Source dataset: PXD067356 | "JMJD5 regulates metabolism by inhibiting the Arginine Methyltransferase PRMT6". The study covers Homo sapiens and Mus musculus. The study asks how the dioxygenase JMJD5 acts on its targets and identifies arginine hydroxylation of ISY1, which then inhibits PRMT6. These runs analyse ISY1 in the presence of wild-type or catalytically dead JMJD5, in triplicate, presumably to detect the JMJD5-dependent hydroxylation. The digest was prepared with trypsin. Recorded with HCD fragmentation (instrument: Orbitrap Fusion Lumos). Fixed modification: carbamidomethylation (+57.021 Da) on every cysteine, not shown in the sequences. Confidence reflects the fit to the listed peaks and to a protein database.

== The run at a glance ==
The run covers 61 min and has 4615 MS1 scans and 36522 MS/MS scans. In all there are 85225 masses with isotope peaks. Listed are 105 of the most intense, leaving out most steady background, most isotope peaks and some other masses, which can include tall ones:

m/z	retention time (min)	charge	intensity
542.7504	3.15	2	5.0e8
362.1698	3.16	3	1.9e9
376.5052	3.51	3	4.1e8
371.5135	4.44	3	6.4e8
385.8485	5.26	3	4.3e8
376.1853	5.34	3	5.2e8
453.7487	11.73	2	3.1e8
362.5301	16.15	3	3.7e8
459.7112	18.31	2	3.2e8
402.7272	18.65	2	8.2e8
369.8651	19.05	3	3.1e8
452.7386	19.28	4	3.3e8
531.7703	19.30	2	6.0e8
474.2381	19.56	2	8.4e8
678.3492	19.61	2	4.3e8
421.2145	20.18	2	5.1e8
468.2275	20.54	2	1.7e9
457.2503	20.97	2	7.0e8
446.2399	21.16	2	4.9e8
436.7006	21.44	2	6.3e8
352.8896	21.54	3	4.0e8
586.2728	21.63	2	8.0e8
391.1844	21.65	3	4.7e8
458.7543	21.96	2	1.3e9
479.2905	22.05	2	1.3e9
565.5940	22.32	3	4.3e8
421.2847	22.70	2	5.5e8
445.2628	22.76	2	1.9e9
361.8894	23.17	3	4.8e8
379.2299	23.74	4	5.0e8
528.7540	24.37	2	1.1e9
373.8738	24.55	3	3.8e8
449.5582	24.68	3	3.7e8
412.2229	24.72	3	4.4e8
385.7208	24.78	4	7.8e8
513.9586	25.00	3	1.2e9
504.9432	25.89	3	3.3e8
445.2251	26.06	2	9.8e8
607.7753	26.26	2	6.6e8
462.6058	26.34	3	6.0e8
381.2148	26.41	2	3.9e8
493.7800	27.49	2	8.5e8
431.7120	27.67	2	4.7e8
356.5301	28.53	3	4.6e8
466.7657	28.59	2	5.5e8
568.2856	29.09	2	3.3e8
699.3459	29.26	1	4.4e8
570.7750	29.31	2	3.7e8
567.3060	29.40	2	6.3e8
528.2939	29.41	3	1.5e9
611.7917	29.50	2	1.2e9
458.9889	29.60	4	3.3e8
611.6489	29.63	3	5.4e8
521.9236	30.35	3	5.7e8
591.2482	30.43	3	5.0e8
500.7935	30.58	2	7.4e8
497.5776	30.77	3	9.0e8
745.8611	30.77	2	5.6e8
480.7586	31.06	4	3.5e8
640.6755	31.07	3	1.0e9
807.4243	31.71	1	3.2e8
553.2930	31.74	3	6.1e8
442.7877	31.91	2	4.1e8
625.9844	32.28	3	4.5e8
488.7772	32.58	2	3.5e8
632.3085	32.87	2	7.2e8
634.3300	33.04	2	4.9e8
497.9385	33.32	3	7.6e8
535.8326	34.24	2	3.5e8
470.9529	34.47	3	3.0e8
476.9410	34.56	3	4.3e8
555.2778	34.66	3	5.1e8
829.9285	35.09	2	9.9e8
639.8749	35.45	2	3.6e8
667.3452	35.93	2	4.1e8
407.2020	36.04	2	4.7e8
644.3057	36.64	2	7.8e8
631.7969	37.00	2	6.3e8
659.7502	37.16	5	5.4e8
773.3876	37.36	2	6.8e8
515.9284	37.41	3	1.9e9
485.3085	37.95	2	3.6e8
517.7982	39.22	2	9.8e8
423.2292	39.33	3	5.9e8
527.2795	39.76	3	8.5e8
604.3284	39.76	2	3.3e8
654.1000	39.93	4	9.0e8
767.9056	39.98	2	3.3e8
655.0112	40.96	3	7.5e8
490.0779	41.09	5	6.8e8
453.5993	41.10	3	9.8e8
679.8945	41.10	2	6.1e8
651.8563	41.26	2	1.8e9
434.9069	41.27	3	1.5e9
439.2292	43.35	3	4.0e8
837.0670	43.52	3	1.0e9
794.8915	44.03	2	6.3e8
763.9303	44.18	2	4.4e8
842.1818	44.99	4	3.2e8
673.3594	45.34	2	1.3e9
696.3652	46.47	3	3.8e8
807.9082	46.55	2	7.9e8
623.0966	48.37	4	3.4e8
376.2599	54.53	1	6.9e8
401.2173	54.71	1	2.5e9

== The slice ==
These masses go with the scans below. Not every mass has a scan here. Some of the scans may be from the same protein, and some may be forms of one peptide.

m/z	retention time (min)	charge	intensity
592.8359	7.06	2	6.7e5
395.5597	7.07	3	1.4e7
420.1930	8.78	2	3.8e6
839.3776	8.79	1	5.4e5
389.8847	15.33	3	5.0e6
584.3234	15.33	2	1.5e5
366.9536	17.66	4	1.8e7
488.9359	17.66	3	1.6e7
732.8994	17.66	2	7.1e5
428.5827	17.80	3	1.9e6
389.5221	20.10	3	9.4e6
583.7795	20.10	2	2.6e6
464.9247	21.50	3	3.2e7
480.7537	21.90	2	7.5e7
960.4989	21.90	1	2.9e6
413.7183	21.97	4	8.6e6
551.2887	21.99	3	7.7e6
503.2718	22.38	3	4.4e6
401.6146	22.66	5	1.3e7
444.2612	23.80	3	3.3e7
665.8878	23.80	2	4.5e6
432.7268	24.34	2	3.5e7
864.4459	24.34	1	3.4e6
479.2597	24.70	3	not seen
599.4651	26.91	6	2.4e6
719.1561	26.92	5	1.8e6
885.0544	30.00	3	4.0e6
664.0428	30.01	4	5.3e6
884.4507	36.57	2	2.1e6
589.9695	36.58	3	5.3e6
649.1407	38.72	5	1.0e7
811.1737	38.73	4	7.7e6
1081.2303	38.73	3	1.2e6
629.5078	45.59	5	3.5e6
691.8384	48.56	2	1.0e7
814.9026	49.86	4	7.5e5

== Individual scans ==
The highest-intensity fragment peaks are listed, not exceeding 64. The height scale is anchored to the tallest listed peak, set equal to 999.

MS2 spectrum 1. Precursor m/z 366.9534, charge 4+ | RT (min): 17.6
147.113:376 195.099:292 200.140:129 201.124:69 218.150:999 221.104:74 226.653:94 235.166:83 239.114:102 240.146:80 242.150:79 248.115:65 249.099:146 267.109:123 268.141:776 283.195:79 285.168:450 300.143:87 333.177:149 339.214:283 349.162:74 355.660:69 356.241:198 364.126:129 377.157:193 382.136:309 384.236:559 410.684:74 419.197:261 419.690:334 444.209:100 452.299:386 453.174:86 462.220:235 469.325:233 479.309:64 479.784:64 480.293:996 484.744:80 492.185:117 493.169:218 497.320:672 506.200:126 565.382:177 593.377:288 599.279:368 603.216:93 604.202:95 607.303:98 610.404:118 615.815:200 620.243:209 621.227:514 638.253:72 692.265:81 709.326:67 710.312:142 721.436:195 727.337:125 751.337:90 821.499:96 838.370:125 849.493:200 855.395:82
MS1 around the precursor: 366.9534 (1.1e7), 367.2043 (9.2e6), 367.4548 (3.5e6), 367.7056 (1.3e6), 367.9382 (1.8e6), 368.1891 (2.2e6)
Marked peaks:
| m/z | ion |
|---|---|
| 147.113 | y1 +K |
| 218.150 | y2 +A |
| 333.177 | y3 +D |
| 462.220 | y4 +E |
| 599.279 | y5 +H |
| 300.143 | y5^2 |
| 727.337 | y6 +Q |
| 855.395 | y7 +Q |
| 484.744 | y8^2 +I |
| 285.168 | b2 +QR |
| 384.236 | b3 +V |
| 497.320 | b4 +L |
| 610.404 | b5 +I |
| 200.140 | y2-H2O |
| 201.124 | y2-NH3 |
| 444.209 | y4-H2O |
| 709.326 | y6-H2O |
| 710.312 | y6-NH3 |
| 355.660 | y6-NH3^2 |
| 838.370 | y7-NH3 |
| 419.197 | y7-H2O^2 |
| 419.690 | y7-NH3^2 |
| 268.141 | b2-NH3 |
| 479.309 | b4-H2O |
| 480.293 | b4-NH3 |
| 593.377 | b5-NH3 |
| 721.436 | b6-NH3 |
| 849.493 | b7-NH3 |
| 615.815 | b10-NH3^2 |
| 356.241 | a3 |
| 469.325 | a4 |
| 239.114 | internal HE-CO |
| 242.150 | internal IQ |
| 249.099 | internal HE-H2O |
| 267.109 | internal HE |
| 364.126 | internal HED-H2O |
| 382.136 | internal HED |
| 453.174 | internal HEDA |
Shortlist:
1) QRVLIQQHEDAK | very strong, 99%
From: Protein Shroom2 (SHROOM2, Q13796)

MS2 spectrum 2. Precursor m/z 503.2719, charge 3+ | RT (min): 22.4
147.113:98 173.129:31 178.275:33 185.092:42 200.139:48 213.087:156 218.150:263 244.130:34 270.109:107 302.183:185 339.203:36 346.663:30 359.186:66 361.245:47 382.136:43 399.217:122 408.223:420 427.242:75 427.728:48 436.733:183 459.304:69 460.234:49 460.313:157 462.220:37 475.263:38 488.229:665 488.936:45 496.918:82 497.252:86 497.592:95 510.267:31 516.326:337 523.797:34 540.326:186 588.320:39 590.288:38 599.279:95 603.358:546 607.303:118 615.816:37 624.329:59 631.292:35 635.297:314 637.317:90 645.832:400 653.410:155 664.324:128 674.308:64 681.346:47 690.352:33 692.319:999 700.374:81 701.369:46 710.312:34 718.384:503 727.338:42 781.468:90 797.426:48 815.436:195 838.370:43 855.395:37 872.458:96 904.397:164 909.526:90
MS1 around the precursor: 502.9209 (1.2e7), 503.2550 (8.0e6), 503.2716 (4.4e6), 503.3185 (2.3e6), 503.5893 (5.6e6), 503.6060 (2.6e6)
Compared with scan 1, the neutral mass is about 43.01 Da heavier. Recurring here: scan 1's y1, y2, y4, y5, y6 and y7. Moved by the same mass: scan 1's b3 to 427.242, b4 to 540.326, b5 to 653.410.
Marked peaks:
| m/z | ion |
|---|---|
| 147.113 | y1 +K |
| 218.150 | y2 +A |
| 462.220 | y4 +ED |
| 599.279 | y5 +H |
| 727.338 | y6 +Q |
| 855.395 | y7 +Q |
| 427.242 | b3 +(carb)-QRV |
| 540.326 | b4 +L |
| 653.410 | b5 +I |
| 781.468 | b6 +Q |
| 909.526 | b7 +Q |
| 523.797 | b8^2 +H |
| 588.320 | b9^2 +E |
| 645.832 | b10^2 +D |
| 681.346 | b11^2 +A |
| 200.139 | y2-H2O |
| 710.312 | y6-NH3 |
| 838.370 | y7-NH3 |
| 637.317 | b10-NH3^2 |
| 497.592 | parent-NH3^3 |
| 382.136 | internal HED |
Shortlist:
1) (carb)-QRVLIQQHEDAK | weak, 55%
From: Protein Shroom2 (SHROOM2, Q13796), if the peptide is right

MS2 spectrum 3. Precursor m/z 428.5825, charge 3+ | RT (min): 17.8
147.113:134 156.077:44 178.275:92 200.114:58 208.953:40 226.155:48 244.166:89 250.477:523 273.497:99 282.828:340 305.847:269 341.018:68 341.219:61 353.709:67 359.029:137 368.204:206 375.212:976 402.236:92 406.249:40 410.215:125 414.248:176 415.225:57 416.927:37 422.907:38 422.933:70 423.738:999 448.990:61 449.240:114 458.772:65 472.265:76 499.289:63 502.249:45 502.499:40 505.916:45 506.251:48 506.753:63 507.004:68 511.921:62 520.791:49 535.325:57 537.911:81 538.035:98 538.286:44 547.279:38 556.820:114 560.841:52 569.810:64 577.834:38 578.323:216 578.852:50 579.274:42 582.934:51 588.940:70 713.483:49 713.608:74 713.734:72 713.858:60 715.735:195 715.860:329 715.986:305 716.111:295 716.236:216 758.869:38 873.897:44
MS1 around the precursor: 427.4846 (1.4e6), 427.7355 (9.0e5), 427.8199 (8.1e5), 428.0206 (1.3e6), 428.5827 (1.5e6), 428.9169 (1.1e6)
Marked peaks:
| m/z | ion |
|---|---|
| 147.113 | y1 +K |
| 244.166 | y2 +P |
| 341.219 | y3 +P |
| 535.325 | y5 +PP |
| 458.772 | y8^2 +PQR |
| 200.114 | b1 +(carb)-R |
| 368.204 | b3 +PA |
| 375.212 | b6^2 +PQR |
| 423.738 | b7^2 +P |
| 472.265 | b8^2 +P |
| 520.791 | b9^2 +P |
| 226.155 | y2-H2O |
| 415.225 | b7-NH3^2 |
| 422.907 | parent-NH3^3 |
Shortlist:
1) (carb)-RPAPQRPPPPK | moderate, 80%
From: Protein Shroom2 (SHROOM2, Q13796), if the peptide is right

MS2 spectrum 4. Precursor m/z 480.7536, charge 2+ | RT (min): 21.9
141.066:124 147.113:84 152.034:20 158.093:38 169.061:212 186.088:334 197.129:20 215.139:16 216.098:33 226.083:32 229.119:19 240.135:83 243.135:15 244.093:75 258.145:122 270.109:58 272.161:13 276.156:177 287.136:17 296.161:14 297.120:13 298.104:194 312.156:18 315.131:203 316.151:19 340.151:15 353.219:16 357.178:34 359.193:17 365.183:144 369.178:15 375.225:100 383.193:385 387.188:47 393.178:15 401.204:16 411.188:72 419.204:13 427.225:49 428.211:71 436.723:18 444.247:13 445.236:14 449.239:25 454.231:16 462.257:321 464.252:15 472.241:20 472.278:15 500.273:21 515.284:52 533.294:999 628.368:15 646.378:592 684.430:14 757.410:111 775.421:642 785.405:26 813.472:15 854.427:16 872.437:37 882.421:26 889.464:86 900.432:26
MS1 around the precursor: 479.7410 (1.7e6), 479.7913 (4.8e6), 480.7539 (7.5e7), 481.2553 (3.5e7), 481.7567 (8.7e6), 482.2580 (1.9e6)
Marked peaks:
| m/z | ion |
|---|---|
| 147.113 | y1 +K |
| 276.156 | y2 +E |
| 375.225 | y3 +V |
| 462.257 | y4 +S |
| 533.294 | y5 +A |
| 646.378 | y6 +L |
| 775.421 | y7 +E |
| 889.464 | y8 +N |
| 445.236 | y8^2 |
| 186.088 | b2 +AN |
| 315.131 | b3 +E |
| 428.211 | b4 +L |
| 258.145 | y2-H2O |
| 444.247 | y4-H2O |
| 515.284 | y5-H2O |
| 628.368 | y6-H2O |
| 757.410 | y7-H2O |
| 872.437 | y8-NH3 |
| 436.723 | y8-NH3^2 |
| 169.061 | b2-NH3 |
| 297.120 | b3-H2O |
| 298.104 | b3-NH3 |
| 411.188 | b4-NH3 |
| 158.093 | a2 |
| 287.136 | a3 |
| 472.241 | parent-NH3^2 |
| 215.139 | internal EL-CO |
| 216.098 | internal NE-CO |
| 226.083 | internal NE-H2O |
| 229.119 | internal VE |
| 243.135 | internal EL |
| 244.093 | internal NE |
| 272.161 | internal LAS |
| 316.151 | internal SVE |
| 357.178 | internal NEL |
| 387.188 | internal ASVE |
| 401.204 | internal ELAS |
Shortlist:
1) ANELASVEK | very strong, 99%
From: Guanine nucleotide exchange protein SMCR8 (SMCR8, Q8TEV9)

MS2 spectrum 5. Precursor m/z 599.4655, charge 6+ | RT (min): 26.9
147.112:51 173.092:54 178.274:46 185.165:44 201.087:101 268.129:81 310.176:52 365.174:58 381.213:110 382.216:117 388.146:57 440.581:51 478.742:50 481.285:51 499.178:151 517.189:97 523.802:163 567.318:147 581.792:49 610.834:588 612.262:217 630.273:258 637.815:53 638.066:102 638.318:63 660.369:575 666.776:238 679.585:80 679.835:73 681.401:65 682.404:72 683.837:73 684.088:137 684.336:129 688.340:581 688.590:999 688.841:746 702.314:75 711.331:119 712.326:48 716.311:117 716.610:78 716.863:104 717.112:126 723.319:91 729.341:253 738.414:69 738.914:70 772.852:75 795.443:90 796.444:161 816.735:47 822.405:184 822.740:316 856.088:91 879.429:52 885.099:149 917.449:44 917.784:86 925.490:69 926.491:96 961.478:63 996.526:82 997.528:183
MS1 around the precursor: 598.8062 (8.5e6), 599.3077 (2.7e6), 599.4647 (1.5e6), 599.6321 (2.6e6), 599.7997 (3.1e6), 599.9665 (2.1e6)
Marked peaks:
| m/z | ion |
|---|---|
| 147.112 | y1 +K |
| 523.802 | y8^2 |
| 567.318 | y9^2 +S |
| 610.834 | y10^2 +S |
| 660.369 | y11^2 +V |
| 440.581 | y11^3 |
| 738.414 | y13^2 +GV |
| 961.478 | y17^2 |
| 822.405 | y22^3 |
| 856.088 | y23^3 +T |
| 885.099 | y24^3 +S |
| 917.449 | y25^3 +P |
| 517.189 | b5 |
| 630.273 | b6 +L |
| 729.341 | b7 +V |
| 716.863 | b14^2 |
| 879.429 | b17^2 +THS |
| 499.178 | b5-H2O |
| 612.262 | b6-H2O |
| 711.331 | b7-H2O |
| 388.146 | internal SDGQ |
| 738.914 | y13^2+i |
| 822.740 | y22^3+i |
| 917.784 | y25^3+i |
Shortlist:
1) ESDGQLVLPSTPAHTHSDEDGVVSSPPQRHRQK | very strong, 99%
From: Guanine nucleotide exchange protein SMCR8 (SMCR8, Q8TEV9)

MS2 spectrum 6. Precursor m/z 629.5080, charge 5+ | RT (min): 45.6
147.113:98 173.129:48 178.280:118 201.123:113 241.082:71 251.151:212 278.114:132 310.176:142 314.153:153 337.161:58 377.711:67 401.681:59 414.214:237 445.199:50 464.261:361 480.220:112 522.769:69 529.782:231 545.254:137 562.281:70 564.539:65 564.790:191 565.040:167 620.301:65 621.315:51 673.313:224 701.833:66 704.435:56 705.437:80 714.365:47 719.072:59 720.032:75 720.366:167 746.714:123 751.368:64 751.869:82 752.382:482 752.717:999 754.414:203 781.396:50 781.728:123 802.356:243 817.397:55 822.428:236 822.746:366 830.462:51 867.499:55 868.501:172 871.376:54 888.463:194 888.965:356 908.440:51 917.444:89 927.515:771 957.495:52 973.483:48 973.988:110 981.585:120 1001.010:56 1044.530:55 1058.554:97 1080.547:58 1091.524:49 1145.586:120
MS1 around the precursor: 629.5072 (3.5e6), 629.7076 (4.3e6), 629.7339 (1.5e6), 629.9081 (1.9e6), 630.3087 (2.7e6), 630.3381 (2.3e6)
Marked peaks:
| m/z | ion |
|---|---|
| 147.113 | y1 +K |
| 310.176 | y2 +Y |
| 754.414 | y6 |
| 377.711 | y6^2 |
| 888.463 | y14^2 |
| 720.032 | y18^3 |
| 752.382 | y19^3 +P |
| 781.396 | y20^3 +S |
| 251.151 | b2 +LH |
| 414.214 | b3 +Y |
| 545.254 | b4 +M |
| 673.313 | b5 +Q |
| 337.161 | b5^2 |
| 802.356 | b6 +E |
| 401.681 | b6^2 |
| 445.199 | b7^2 +S |
| 871.376 | b7-H2O |
| 480.220 | internal PGTSH |
| 720.366 | y18^3+i |
| 752.717 | y19^3+i |
| 781.728 | y20^3+i |
| 888.965 | y14^2+i |
Shortlist:
1) LHYMQESPGTSHPMLRFDYVPSFLYK | strong, 90%
From: Guanine nucleotide exchange protein SMCR8 (SMCR8, Q8TEV9)

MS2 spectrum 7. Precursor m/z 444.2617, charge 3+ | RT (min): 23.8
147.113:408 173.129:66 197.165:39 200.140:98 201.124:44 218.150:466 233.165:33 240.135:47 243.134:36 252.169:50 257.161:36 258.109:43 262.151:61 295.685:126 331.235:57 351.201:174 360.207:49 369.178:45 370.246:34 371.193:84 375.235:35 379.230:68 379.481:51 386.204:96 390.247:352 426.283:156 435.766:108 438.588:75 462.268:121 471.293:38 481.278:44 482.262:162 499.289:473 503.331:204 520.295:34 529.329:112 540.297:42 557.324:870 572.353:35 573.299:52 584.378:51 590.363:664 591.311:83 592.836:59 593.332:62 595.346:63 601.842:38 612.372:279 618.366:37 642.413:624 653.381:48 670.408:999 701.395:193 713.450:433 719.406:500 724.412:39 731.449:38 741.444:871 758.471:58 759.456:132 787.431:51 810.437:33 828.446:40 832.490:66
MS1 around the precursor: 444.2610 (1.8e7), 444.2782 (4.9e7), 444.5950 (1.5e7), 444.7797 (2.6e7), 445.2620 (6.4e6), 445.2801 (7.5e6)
Marked peaks:
| m/z | ion |
|---|---|
| 147.113 | y1 +K |
| 390.247 | y3 +SR |
| 503.331 | y4 +I |
| 252.169 | y4^2 |
| 590.363 | y5 +S |
| 295.685 | y5^2 |
| 719.406 | y6 +E |
| 360.207 | y6^2 |
| 832.490 | y7 +I |
| 601.842 | y10^2 +QEL |
| 257.161 | b2 +KQ |
| 386.204 | b3 +E |
| 499.289 | b4 +L |
| 612.372 | b5 +I |
| 828.446 | b7 +ES |
| 592.836 | b10^2 +ISR |
| 572.353 | y5-H2O |
| 701.395 | y6-H2O |
| 351.201 | y6-H2O^2 |
| 593.332 | y10-NH3^2 |
| 240.135 | b2-NH3 |
| 369.178 | b3-NH3 |
| 481.278 | b4-H2O |
| 482.262 | b4-NH3 |
| 595.346 | b5-NH3 |
| 810.437 | b7-H2O |
| 462.268 | b8-H2O^2 |
| 471.293 | a4 |
| 584.378 | a5 |
| 438.588 | parent-NH3^3 |
| 173.129 | internal SI-CO |
| 201.124 | internal SI |
| 243.134 | internal EL |
| 258.109 | internal QE |
| 371.193 | internal QEL |
Shortlist:
1) KQELIESISRK | very strong, 99%
From: Protein Shroom2 (SHROOM2, Q13796)
Likely also present: RIVGMIAK (2+, m/z 444.28): y2 218.150, y3 331.235, b4 426.283, b5 557.324, y6 618.366, b6 670.408, y7 731.449, b7 741.444

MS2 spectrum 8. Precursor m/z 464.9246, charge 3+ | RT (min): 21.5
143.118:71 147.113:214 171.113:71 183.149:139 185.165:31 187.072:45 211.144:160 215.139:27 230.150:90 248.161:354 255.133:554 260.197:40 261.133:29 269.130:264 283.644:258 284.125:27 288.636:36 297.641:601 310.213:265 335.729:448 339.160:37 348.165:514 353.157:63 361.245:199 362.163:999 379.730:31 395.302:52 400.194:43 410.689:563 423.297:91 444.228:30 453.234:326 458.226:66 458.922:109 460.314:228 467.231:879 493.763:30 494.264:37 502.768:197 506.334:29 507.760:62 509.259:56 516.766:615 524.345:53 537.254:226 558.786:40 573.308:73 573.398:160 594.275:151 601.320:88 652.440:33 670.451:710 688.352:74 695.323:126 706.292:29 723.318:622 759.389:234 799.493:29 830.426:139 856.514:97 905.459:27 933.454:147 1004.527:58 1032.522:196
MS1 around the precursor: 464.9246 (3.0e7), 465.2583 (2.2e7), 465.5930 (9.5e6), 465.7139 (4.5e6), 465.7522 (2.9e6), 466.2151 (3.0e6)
Marked peaks:
| m/z | ion |
|---|---|
| 147.113 | y1 +K |
| 248.161 | y2 +T |
| 361.245 | y3 +I |
| 460.314 | y4 +V |
| 573.398 | y5 +L |
| 670.451 | y6 +P |
| 335.729 | y6^2 |
| 799.493 | y7 +E |
| 856.514 | y8 +G |
| 400.194 | b4 |
| 537.254 | b5 +H |
| 269.130 | b5^2 |
| 594.275 | b6 +G |
| 297.641 | b6^2 |
| 723.318 | b7 +E |
| 362.163 | b7^2 |
| 410.689 | b8^2 +P |
| 933.454 | b9 +L |
| 467.231 | b9^2 |
| 1032.522 | b10 +V |
| 516.766 | b10^2 |
| 573.308 | b11^2 +I |
| 230.150 | y2-H2O |
| 652.440 | y6-H2O |
| 288.636 | b6-H2O^2 |
| 706.292 | b7-NH3 |
| 353.157 | b7-H2O^2 |
| 458.226 | b9-H2O^2 |
| 507.760 | b10-H2O^2 |
| 509.259 | a5 |
| 695.323 | a7 |
| 905.459 | a9 |
| 1004.527 | a10 |
| 458.922 | parent-H2O^3 |
| 183.149 | internal PL-CO |
| 187.072 | internal GE |
| 211.144 | internal PL |
| 215.139 | internal IT |
| 284.125 | internal GEP |
| 310.213 | internal PLV |
| 423.297 | internal PLVI |
| 524.345 | internal PLVIT |
Shortlist:
1) GGREHGEPLVITK | very strong, 99%
From: Protein Shroom2 (SHROOM2, Q13796)
Likely also present: VAASPEDIK (2+, m/z 465.25): b2 171.113, y2 260.197, y5 601.320, y6 688.352, y7 759.389, y8 830.426

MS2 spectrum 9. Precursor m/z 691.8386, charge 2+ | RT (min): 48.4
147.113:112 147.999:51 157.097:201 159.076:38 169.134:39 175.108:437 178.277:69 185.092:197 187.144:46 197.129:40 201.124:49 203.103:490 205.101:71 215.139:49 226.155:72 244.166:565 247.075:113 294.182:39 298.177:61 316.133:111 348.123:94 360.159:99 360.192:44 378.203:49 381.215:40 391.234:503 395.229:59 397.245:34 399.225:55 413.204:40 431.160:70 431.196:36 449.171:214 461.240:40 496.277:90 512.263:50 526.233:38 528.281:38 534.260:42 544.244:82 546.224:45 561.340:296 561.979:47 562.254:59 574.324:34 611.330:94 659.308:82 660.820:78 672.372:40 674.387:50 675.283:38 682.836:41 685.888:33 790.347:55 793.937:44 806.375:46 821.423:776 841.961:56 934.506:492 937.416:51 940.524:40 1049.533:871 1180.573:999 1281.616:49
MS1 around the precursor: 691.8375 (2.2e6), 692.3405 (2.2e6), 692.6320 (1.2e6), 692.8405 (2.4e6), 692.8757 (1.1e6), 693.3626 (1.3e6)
Marked peaks:
| m/z | ion |
|---|---|
| 147.113 | y1 +K |
| 244.166 | y2 +P |
| 391.234 | y3 +F |
| 561.340 | y5 +GI |
| 821.423 | y7 +ME |
| 934.506 | y8 +L |
| 1049.533 | y9 +D |
| 1180.573 | y10 +M |
| 1281.616 | y11 +T |
| 203.103 | b2 +TT |
| 449.171 | b4 +MD |
| 562.254 | b5 +L |
| 226.155 | y2-H2O |
| 672.372 | y6-H2O |
| 185.092 | b2-H2O |
| 316.133 | b3-H2O |
| 431.160 | b4-H2O |
| 544.244 | b5-H2O |
| 675.283 | b6-H2O |
| 175.108 | a2 |
| 534.260 | a5 |
| 682.836 | parent-H2O^2 |
| 247.075 | internal MD |
| 348.123 | internal TMD |
| 360.159 | internal MDL |
| 431.196 | internal LMEG |
Shortlist:
1) TTMDLMEGIFPK | very strong, 99%
From: Protein Shroom2 (SHROOM2, Q13796)

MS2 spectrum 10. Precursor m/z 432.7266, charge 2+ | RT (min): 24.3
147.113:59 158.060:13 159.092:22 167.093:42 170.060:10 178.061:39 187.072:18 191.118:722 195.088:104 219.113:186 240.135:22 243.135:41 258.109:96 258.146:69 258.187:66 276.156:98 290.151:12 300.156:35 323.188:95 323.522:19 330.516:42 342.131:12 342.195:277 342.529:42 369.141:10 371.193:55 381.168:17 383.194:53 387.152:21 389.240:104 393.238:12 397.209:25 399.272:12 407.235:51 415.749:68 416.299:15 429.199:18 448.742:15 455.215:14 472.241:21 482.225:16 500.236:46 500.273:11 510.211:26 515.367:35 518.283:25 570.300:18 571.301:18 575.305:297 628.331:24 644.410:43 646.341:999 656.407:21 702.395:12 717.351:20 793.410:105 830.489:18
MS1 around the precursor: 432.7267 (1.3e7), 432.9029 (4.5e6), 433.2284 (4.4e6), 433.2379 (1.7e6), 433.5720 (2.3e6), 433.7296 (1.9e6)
Marked peaks:
| m/z | ion |
|---|---|
| 147.113 | y1 +K |
| 276.156 | y2 +E |
| 389.240 | y3 +L |
| 518.283 | y4 +E |
| 575.305 | y5 +G |
| 646.341 | y6 +A |
| 793.410 | y7 +F |
| 397.209 | y7^2 |
| 219.113 | b2 +AF |
| 290.151 | b3 +A |
| 258.146 | y2-H2O |
| 500.273 | y4-H2O |
| 628.331 | y6-H2O |
| 191.118 | a2 |
| 187.072 | internal GE |
| 243.135 | internal EL |
| 258.109 | internal AGE |
| 300.156 | internal GEL |
| 371.193 | internal AGEL |
| 429.199 | internal GELE |
Shortlist:
1) AFAGELEK | very strong, 99%
From: Guanine nucleotide exchange protein SMCR8 (SMCR8, Q8TEV9)

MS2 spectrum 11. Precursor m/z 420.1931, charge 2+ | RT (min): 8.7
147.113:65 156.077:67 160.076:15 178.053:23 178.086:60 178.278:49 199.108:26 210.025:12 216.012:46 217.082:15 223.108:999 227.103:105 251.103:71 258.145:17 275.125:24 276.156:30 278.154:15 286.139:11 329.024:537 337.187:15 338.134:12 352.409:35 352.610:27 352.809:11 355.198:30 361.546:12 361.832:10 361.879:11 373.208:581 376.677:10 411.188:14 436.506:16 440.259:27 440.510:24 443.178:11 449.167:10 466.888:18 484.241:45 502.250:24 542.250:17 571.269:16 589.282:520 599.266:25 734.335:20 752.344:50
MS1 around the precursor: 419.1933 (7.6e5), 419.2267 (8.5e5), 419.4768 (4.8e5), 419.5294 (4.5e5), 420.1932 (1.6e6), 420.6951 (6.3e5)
Marked peaks:
| m/z | ion |
|---|---|
| 147.113 | y1 +K |
| 276.156 | y2 +E |
| 373.208 | y3 +P |
| 502.250 | y4 +E |
| 589.282 | y5 +S |
| 752.344 | y6 +Y |
| 376.677 | y6^2 |
| 251.103 | b2 +SY |
| 338.134 | b3 +S |
| 258.145 | y2-H2O |
| 355.198 | y3-H2O |
| 484.241 | y4-H2O |
| 571.269 | y5-H2O |
| 286.139 | y5-H2O^2 |
| 734.335 | y6-H2O |
| 449.167 | b4-H2O |
| 223.108 | a2 |
| 411.188 | parent-H2O^2 |
| 199.108 | internal EP-CO |
| 217.082 | internal SE |
| 227.103 | internal EP |
| 443.178 | internal SEPE |
Shortlist:
1) SYSEPEK | very strong, 99%
From: Protein Shroom2 (SHROOM2, Q13796) (or a close relative)

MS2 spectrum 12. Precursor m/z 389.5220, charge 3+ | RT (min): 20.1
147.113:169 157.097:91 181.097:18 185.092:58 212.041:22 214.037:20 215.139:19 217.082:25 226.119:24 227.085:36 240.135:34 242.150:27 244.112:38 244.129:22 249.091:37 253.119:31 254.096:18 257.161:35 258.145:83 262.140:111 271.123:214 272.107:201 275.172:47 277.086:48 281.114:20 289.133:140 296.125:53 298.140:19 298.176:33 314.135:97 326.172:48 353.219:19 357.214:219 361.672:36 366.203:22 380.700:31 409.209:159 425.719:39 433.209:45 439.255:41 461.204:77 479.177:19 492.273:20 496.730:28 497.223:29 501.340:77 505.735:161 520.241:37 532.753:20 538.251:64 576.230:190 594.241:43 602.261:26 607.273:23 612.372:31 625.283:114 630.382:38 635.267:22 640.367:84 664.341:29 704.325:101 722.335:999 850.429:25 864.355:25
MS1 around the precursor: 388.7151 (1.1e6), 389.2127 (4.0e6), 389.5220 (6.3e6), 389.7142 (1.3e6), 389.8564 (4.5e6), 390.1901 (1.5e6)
Marked peaks:
| m/z | ion |
|---|---|
| 147.113 | y1 +K |
| 262.140 | y2 +D |
| 409.209 | y3 +F |
| 538.251 | y4 +E |
| 625.283 | y5 +S |
| 722.335 | y6 +P |
| 361.672 | y6^2 |
| 850.429 | y7 +K |
| 425.719 | y7^2 |
| 505.735 | y8^2 +C |
| 157.097 | b2 +GV |
| 244.129 | y2-H2O |
| 520.241 | y4-H2O |
| 607.273 | y5-H2O |
| 704.325 | y6-H2O |
| 496.730 | y8-H2O^2 |
| 497.223 | y8-NH3^2 |
| 289.133 | a3 |
| 185.092 | internal PS |
| 217.082 | internal SE |
| 296.125 | internal PSE-H2O |
| 314.135 | internal PSE |
| 461.204 | internal PSEF |
| 479.177 | internal SEFD |
| 576.230 | internal PSEFD |
Shortlist:
1) GVCKPSEFDK | very strong, 99%
From: Protein Shroom2 (SHROOM2, Q13796)

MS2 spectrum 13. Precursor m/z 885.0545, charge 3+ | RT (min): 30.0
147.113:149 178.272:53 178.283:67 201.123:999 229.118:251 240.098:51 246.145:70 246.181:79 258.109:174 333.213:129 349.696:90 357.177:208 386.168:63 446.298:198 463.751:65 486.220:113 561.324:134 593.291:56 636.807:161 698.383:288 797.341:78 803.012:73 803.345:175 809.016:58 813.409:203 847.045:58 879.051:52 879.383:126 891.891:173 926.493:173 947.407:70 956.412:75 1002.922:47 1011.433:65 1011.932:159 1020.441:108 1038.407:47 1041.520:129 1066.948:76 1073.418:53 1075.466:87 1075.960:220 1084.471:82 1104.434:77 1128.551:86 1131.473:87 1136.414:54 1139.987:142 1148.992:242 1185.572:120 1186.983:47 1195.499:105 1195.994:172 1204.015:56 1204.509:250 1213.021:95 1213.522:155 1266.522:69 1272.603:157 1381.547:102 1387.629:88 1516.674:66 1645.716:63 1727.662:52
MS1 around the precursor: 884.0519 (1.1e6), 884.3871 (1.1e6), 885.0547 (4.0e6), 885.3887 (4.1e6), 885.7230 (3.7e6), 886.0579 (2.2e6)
Marked peaks:
| m/z | ion |
|---|---|
| 147.113 | y1 +K |
| 246.181 | y2 +V |
| 333.213 | y3 +S |
| 446.298 | y4 +L |
| 561.324 | y5 +D |
| 698.383 | y6 +H |
| 349.696 | y6^2 |
| 813.409 | y7 +D |
| 926.493 | y8 +L |
| 463.751 | y8^2 |
| 1041.520 | y9 +D |
| 1128.551 | y10 +S |
| 1185.572 | y11 +G |
| 593.291 | y11^2 |
| 1272.603 | y12 +S |
| 636.807 | y12^2 |
| 1387.629 | y13 +D |
| 1516.674 | y14 +E |
| 1645.716 | y15 +E |
| 891.891 | y16^2 +H |
| 956.412 | y17^2 +E |
| 1020.441 | y18^2 +Q |
| 1084.471 | y19^2 +Q |
| 1148.992 | y20^2 +E |
| 1213.021 | y21^2 +Q |
| 809.016 | y21^3 |
| 229.118 | b2 +DL |
| 357.177 | b3 +Q |
| 486.220 | b4 +E |
| 1266.522 | b10 |
| 1381.547 | b11 +D |
| 1727.662 | b15 |
| 1104.434 | b19^2 |
| 947.407 | y17-H2O^2 |
| 1011.433 | y18-H2O^2 |
| 1011.932 | y18-NH3^2 |
| 1075.466 | y19-H2O^2 |
| 1075.960 | y19-NH3^2 |
| 1139.987 | y20-H2O^2 |
| 1204.015 | y21-H2O^2 |
| 1038.407 | b18-NH3^2 |
| 201.123 | a2 |
| 879.051 | parent-H2O^3 |
| 879.383 | parent-NH3^3 |
| 240.098 | internal QE-H2O |
| 258.109 | internal QE |
| 386.168 | internal QEQ |
| 1213.522 | y21^2+i |
Shortlist:
1) DLQEQQEHEEDSGSDLDHDLSVK | very strong, 99%
From: Protein Shroom2 (SHROOM2, Q13796)

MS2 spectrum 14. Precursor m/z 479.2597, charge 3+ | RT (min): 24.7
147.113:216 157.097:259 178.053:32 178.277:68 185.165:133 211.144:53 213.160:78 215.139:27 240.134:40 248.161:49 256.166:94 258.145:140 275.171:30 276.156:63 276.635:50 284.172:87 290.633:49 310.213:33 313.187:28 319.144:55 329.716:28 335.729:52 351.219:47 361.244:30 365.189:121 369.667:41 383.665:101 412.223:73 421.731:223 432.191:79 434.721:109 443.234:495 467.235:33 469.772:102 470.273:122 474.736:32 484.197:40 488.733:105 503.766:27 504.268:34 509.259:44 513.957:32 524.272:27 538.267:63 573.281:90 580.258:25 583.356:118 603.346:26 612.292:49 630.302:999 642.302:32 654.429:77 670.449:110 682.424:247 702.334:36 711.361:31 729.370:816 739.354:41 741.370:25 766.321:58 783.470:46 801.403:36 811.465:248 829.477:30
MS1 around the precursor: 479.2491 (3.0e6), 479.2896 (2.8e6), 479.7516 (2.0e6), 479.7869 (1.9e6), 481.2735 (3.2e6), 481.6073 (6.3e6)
Marked peaks: nothing assigned
Shortlist: no reliable match

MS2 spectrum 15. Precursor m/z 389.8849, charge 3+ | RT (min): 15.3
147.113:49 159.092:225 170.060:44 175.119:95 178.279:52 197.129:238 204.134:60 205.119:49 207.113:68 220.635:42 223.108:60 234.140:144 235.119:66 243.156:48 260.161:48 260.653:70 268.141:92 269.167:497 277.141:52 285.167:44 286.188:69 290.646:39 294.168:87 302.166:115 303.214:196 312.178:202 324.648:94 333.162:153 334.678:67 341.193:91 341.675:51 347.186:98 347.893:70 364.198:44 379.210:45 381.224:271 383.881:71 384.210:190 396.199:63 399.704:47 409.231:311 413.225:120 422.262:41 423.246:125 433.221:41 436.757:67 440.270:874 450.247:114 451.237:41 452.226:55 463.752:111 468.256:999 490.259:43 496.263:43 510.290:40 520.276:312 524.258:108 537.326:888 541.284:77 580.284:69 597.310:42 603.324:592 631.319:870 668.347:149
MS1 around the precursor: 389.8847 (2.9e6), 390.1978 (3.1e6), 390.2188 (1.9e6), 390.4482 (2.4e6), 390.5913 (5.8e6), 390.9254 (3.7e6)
Marked peaks:
| m/z | ion |
|---|---|
| 147.113 | y1 +K |
| 303.214 | y2 +R |
| 440.270 | y3 +H |
| 537.326 | y4 +P |
| 269.167 | y4^2 |
| 381.224 | b3 +(pyro)-QIR |
| 468.256 | b4 +S |
| 631.319 | b5 +Y |
| 433.221 | b7^2 +PH |
| 286.188 | y2-NH3 |
| 422.262 | y3-H2O |
| 423.246 | y3-NH3 |
| 260.653 | y4-NH3^2 |
| 463.752 | y7-NH3^2 |
| 207.113 | b2-H2O |
| 364.198 | b3-NH3 |
| 450.247 | b4-H2O |
| 197.129 | a2 |
| 603.324 | a5 |
| 383.881 | parent-H2O^3 |
| 384.210 | parent-NH3^3 |
| 235.119 | internal PH |
| 294.168 | internal HR |
Shortlist:
1) (pyro)-QIRSYPHRK | very strong, 99%
From: Guanine nucleotide exchange protein SMCR8 (SMCR8, Q8TEV9)
Likely also present: QRQQWYAQQHGK (4+, m/z 390.20): y2 204.134, b2 285.167, y3 341.193, b3 413.225, b4 541.284, y5 597.310, y6 668.347

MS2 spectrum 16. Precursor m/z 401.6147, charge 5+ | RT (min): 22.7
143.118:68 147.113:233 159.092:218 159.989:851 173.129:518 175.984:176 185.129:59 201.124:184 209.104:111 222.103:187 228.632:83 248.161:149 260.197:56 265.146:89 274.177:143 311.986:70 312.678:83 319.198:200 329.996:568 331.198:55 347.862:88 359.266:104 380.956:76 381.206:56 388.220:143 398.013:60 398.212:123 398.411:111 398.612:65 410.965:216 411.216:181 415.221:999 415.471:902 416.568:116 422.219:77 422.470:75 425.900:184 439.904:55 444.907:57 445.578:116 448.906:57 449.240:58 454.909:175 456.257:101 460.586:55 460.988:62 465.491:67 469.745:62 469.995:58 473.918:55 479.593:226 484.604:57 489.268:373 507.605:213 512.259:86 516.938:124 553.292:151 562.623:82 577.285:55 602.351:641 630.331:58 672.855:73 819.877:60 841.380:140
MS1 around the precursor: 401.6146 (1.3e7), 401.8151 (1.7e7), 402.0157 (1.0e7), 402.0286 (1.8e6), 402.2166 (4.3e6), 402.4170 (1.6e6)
Marked peaks:
| m/z | ion |
|---|---|
| 147.113 | y1 +K |
| 248.161 | y2 +T |
| 319.198 | y3 +A |
| 456.257 | y4 +H |
| 228.632 | y4^2 |
| 265.146 | b4^2 |
| 347.862 | b8^3 |
| 425.900 | b10^3 +PH |
| 454.909 | b11^3 +S |
| 516.938 | b12^3 +W |
| 562.623 | b13^3 +H |
| 512.259 | b4-NH3 |
| 672.855 | b11-H2O^2 |
| 398.013 | parent-H2O^5 |
| 398.212 | parent-NH3^5 |
| 159.092 | immonium W |
| 398.411 | parent-NH3^5+i |
| 398.612 | parent-NH3^5+2i |
Shortlist:
1) RRSELGWRPHSWHATK | very strong, 99%
From: Protein Shroom2 (SHROOM2, Q13796)
Likely also present: SLITGPSK (2+, m/z 401.74): b2 201.124, y3 331.198, y4 388.220, y5 489.268, y6 602.351

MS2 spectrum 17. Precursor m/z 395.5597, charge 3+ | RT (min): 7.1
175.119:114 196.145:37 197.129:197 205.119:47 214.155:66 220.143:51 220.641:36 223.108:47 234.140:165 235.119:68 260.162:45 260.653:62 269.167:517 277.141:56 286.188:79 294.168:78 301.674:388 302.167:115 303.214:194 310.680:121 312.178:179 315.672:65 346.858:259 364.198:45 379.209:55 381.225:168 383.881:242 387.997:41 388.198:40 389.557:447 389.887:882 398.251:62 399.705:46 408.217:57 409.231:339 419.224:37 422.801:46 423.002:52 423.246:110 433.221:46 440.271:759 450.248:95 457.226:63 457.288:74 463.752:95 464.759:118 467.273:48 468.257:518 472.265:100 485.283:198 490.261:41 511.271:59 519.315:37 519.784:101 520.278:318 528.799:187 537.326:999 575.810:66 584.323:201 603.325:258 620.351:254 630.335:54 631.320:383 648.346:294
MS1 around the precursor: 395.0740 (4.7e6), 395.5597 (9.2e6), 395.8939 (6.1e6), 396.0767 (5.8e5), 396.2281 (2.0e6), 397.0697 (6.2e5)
Relative to scan 15, the neutral mass is about 17.02 Da heavier. Shared peaks include scan 15's y2, y3, y4 and y4^2. Moved by the same mass: that scan's b3 to 398.251, b4 to 485.283, b5 to 648.346.
Marked peaks:
| m/z | ion |
|---|---|
| 303.214 | y2 +RK |
| 440.271 | y3 +H |
| 220.641 | y3^2 |
| 537.326 | y4 +P |
| 269.167 | y4^2 |
| 472.265 | y7^2 +RSY |
| 398.251 | b3 +QIR |
| 485.283 | b4 +S |
| 648.346 | b5 +Y |
| 519.784 | b8^2 +PHR |
| 286.188 | y2-NH3 |
| 423.246 | y3-NH3 |
| 519.315 | y4-H2O |
| 260.653 | y4-NH3^2 |
| 463.752 | y7-NH3^2 |
| 381.225 | b3-NH3 |
| 467.273 | b4-H2O |
| 468.257 | b4-NH3 |
| 234.140 | b4-H2O^2 |
| 630.335 | b5-H2O |
| 631.320 | b5-NH3 |
| 315.672 | b5-H2O^2 |
| 364.198 | b6-H2O^2 |
| 433.221 | b7-NH3^2 |
| 511.271 | b8-NH3^2 |
| 214.155 | a2 |
| 457.288 | a4 |
| 620.351 | a5 |
| 389.557 | parent-H2O^3 |
| 389.887 | parent-NH3^3 |
| 235.119 | internal PH |
| 294.168 | internal HR |
Shortlist:
1) QIRSYPHRK | very strong, 99%
From: Guanine nucleotide exchange protein SMCR8 (SMCR8, Q8TEV9)

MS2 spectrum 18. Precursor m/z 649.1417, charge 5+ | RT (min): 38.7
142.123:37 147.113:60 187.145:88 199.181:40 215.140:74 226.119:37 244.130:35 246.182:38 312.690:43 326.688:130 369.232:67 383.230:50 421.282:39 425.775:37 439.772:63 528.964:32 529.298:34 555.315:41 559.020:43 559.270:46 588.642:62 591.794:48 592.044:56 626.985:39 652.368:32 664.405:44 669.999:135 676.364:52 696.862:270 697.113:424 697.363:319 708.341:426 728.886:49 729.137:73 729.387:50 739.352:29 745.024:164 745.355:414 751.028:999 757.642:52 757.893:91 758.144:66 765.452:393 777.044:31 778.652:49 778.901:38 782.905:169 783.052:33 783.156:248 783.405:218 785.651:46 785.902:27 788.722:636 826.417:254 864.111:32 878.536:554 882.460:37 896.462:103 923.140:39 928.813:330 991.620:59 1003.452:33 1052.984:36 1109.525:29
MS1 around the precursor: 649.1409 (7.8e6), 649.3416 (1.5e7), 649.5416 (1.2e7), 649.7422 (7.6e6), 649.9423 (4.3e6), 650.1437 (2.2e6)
Marked peaks:
| m/z | ion |
|---|---|
| 147.113 | y1 +K |
| 246.182 | y2 +V |
| 676.364 | y6 |
| 882.460 | y15^2 |
| 588.642 | y15^3 |
| 626.985 | y16^3 +D |
| 669.999 | y17^3 +E |
| 708.341 | y18^3 +D |
| 751.028 | y19^3 +Q |
| 788.722 | y20^3 +I |
| 826.417 | y21^3 +L |
| 864.111 | y22^3 +L |
| 896.462 | y23^3 +P |
| 928.813 | y24^3 +P |
| 215.140 | b2 +LT |
| 555.315 | b5 +DKP |
| 652.368 | b6 +P |
| 326.688 | b6^2 |
| 765.452 | b7 +L |
| 383.230 | b7^2 |
| 878.536 | b8 +L |
| 439.772 | b8^2 |
| 991.620 | b9 +I |
| 783.405 | b14^2 |
| 187.145 | a2 |
| 244.130 | internal DK |
| 421.282 | internal PPLL |
Shortlist:
1) LTDKPPLLIQDEDSTRIERVMDNNTTVK | very strong, 99%
From: Protein Shroom2 (SHROOM2, Q13796)

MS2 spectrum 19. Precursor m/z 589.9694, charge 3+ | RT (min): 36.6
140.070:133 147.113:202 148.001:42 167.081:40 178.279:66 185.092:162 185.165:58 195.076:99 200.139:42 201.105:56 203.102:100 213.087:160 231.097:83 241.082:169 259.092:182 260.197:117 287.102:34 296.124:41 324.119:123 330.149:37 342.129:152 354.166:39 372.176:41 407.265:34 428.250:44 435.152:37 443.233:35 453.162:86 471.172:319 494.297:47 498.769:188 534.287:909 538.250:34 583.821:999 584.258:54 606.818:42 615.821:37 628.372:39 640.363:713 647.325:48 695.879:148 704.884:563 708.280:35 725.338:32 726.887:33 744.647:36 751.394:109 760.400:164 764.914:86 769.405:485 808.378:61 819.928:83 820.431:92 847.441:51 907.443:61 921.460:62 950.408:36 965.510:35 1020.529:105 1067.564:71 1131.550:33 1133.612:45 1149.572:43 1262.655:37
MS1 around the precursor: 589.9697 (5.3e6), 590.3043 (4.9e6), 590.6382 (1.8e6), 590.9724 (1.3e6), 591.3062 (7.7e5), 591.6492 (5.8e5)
Marked peaks:
| m/z | ion |
|---|---|
| 147.113 | y1 +K |
| 260.197 | y2 +L |
| 407.265 | y3 +F |
| 494.297 | y4 +S |
| 498.769 | y8^2 |
| 1067.564 | y9 +A |
| 534.287 | y9^2 |
| 583.821 | y10^2 +V |
| 640.363 | y11^2 +L |
| 704.884 | y12^2 +E |
| 769.405 | y13^2 +E |
| 819.928 | y14^2 +T |
| 231.097 | b2 +ET |
| 695.879 | y12-H2O^2 |
| 760.400 | y13-H2O^2 |
| 213.087 | b2-H2O |
| 342.129 | b3-H2O |
| 471.172 | b4-H2O |
| 584.258 | b5-H2O |
| 203.102 | a2 |
| 241.082 | internal EE-H2O |
| 259.092 | internal EE |
| 354.166 | internal EEL-H2O |
| 372.176 | internal EEL |
| 443.233 | internal ASRQ |
| 820.431 | y14^2+i |
Shortlist:
1) ETEELVASRQMSFLK | very strong, 99%
From: Guanine nucleotide exchange protein SMCR8 (SMCR8, Q8TEV9)

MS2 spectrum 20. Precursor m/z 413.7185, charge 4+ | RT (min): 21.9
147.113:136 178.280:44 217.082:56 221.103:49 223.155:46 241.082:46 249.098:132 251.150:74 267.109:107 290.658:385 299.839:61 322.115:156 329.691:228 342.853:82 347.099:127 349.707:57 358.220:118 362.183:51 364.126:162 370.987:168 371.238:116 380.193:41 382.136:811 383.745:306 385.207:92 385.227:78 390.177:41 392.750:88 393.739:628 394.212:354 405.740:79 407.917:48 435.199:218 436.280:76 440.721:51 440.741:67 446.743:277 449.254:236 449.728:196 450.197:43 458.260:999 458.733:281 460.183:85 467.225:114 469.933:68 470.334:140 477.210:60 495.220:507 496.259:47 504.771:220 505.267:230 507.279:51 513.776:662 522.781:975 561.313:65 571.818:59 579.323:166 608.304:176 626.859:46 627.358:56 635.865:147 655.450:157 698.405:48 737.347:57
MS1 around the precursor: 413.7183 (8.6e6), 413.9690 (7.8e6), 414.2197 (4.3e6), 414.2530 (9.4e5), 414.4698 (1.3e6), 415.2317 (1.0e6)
Marked peaks:
| m/z | ion |
|---|---|
| 147.113 | y1 +K |
| 358.220 | y5^2 |
| 393.739 | y6^2 +A |
| 458.260 | y7^2 +E |
| 522.781 | y8^2 +E |
| 579.323 | y9^2 +L |
| 635.865 | y10^2 +L |
| 469.933 | y11^3 +H |
| 382.136 | b3 +DEH |
| 495.220 | b4 +L |
| 608.304 | b5 +L |
| 737.347 | b6 +E |
| 698.405 | y5-NH3 |
| 349.707 | y5-NH3^2 |
| 385.227 | y6-NH3^2 |
| 449.254 | y7-H2O^2 |
| 513.776 | y8-H2O^2 |
| 626.859 | y10-H2O^2 |
| 627.358 | y10-NH3^2 |
| 364.126 | b3-H2O |
| 477.210 | b4-H2O |
| 217.082 | a2 |
| 467.225 | a4 |
| 223.155 | internal HL-CO |
| 249.098 | internal EH-H2O |
| 251.150 | internal HL |
| 267.109 | internal EH |
| 362.183 | internal EHL-H2O |
| 380.193 | internal EHL |
Shortlist:
1) DEHLLEEAQQRRK | very strong, 99%
From: Protein Shroom2 (SHROOM2, Q13796)

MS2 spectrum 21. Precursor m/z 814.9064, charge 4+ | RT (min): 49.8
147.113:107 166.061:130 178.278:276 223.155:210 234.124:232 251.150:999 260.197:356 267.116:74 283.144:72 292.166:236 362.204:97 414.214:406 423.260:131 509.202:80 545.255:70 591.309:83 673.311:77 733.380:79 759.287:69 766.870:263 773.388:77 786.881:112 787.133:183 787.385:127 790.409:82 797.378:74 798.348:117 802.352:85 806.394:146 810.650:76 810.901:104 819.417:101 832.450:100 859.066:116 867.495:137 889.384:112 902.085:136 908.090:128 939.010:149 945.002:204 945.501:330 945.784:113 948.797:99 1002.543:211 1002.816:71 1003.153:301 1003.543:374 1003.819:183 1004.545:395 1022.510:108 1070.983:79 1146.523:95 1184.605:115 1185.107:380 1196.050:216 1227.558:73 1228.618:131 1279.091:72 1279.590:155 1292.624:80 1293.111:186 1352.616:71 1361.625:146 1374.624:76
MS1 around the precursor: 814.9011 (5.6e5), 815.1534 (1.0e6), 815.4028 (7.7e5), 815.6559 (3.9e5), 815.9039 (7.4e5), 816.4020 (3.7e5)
Relative to scan 6, this peptide measures about 113.09 Da heavier. Shared peaks include scan 6's b2, b3, b4, b5 and b6. Shifted by that mass, divided by the ion's charge: scan 6's y2 to 423.260 (y3 here), y6 to 867.495 (y7 here), y14^2 to 945.002 (y15^2 here).
Marked peaks:
| m/z | ion |
|---|---|
| 260.197 | y2 +KI |
| 423.260 | y3 +Y |
| 867.495 | y7 |
| 945.002 | y15^2 |
| 1184.605 | y20^2 |
| 1292.624 | y22^2 +ES |
| 1002.816 | y25^3 +YMQ |
| 251.150 | b2 +LH |
| 414.214 | b3 +Y |
| 545.255 | b4 +M |
| 673.311 | b5 +Q |
| 802.352 | b6 +E |
| 889.384 | b7 +S |
| 797.378 | b20^3 |
| 1004.545 | y16-H2O^2 |
| 1279.091 | b22-NH3^2 |
| 1352.616 | b23-NH3^2 |
| 223.155 | a2 |
| 810.650 | parent-NH3^4 |
| 810.901 | parent-NH3^4+i |
| 945.501 | y15^2+i |
| 1279.590 | b22-NH3^2+i |
Shortlist:
1) LHYMQESPGTSHPMLRFDYVPSFLYKI | strong, 90%
From: Guanine nucleotide exchange protein SMCR8 (SMCR8, Q8TEV9)

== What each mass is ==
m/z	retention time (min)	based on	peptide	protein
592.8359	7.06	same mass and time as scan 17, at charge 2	QIRSYPHRK	SMCR8
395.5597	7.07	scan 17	QIRSYPHRK	SMCR8
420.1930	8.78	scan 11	SYSEPEK	SHROOM2 (or a close relative)
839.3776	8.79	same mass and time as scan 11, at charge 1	SYSEPEK	SHROOM2 (or a close relative)
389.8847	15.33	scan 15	(pyro)-QIRSYPHRK	SMCR8
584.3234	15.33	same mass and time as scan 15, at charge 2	(pyro)-QIRSYPHRK	SMCR8
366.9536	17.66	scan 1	QRVLIQQHEDAK	SHROOM2
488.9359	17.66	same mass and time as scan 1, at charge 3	QRVLIQQHEDAK	SHROOM2
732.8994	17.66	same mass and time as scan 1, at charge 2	QRVLIQQHEDAK	SHROOM2
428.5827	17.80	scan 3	(carb)-RPAPQRPPPPK (uncertain)	SHROOM2, if the peptide is right
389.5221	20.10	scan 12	GVCKPSEFDK	SHROOM2
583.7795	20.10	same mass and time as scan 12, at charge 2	GVCKPSEFDK	SHROOM2
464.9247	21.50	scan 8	GGREHGEPLVITK	SHROOM2
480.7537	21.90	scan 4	ANELASVEK	SMCR8
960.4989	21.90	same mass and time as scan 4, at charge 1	ANELASVEK	SMCR8
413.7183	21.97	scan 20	DEHLLEEAQQRRK	SHROOM2
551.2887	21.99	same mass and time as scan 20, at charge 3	DEHLLEEAQQRRK	SHROOM2
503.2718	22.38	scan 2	(carb)-QRVLIQQHEDAK (uncertain)	SHROOM2, if the peptide is right
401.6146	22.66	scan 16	RRSELGWRPHSWHATK	SHROOM2
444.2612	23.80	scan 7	KQELIESISRK	SHROOM2
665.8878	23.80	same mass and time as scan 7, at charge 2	KQELIESISRK	SHROOM2
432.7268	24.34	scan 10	AFAGELEK	SMCR8
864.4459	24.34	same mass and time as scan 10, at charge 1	AFAGELEK	SMCR8
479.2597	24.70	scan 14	unknown	-
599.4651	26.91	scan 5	ESDGQLVLPSTPAHTHSDEDGVVSSPPQRHRQK	SMCR8
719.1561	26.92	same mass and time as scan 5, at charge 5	ESDGQLVLPSTPAHTHSDEDGVVSSPPQRHRQK	SMCR8
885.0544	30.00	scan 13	DLQEQQEHEEDSGSDLDHDLSVK	SHROOM2
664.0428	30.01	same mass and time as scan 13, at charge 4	DLQEQQEHEEDSGSDLDHDLSVK	SHROOM2
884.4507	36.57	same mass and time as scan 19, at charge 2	ETEELVASRQMSFLK	SMCR8
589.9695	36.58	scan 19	ETEELVASRQMSFLK	SMCR8
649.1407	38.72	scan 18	LTDKPPLLIQDEDSTRIERVMDNNTTVK	SHROOM2
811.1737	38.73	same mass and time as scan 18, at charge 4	LTDKPPLLIQDEDSTRIERVMDNNTTVK	SHROOM2
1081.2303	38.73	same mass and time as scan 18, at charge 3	LTDKPPLLIQDEDSTRIERVMDNNTTVK	SHROOM2
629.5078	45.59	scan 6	LHYMQESPGTSHPMLRFDYVPSFLYK	SMCR8
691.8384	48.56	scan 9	TTMDLMEGIFPK	SHROOM2
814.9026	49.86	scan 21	LHYMQESPGTSHPMLRFDYVPSFLYKI	SMCR8

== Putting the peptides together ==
- Scans 1, 7, 8, 9, 11, 12, 13, 16, 18 and 20: 10 peptides of Protein Shroom2 (SHROOM2, Q13796). These scans cover residues 43-55, 106-121, 762-768, 1181-1208, 1342-1366, 1414-1447, 1478-1487 and 1535-1546 of its 1616 residues. 1 of the peptides could also come from a close relative. Scans 2 and 3 may belong here too.
- Scans 4, 5, 6, 10, 15, 17, 19 and 21: 7 peptides of Guanine nucleotide exchange protein SMCR8 (SMCR8, Q8TEV9). These scans cover residues 190-197, 233-241, 252-260, 590-622, 875-889 and 911-937 of its 937 residues.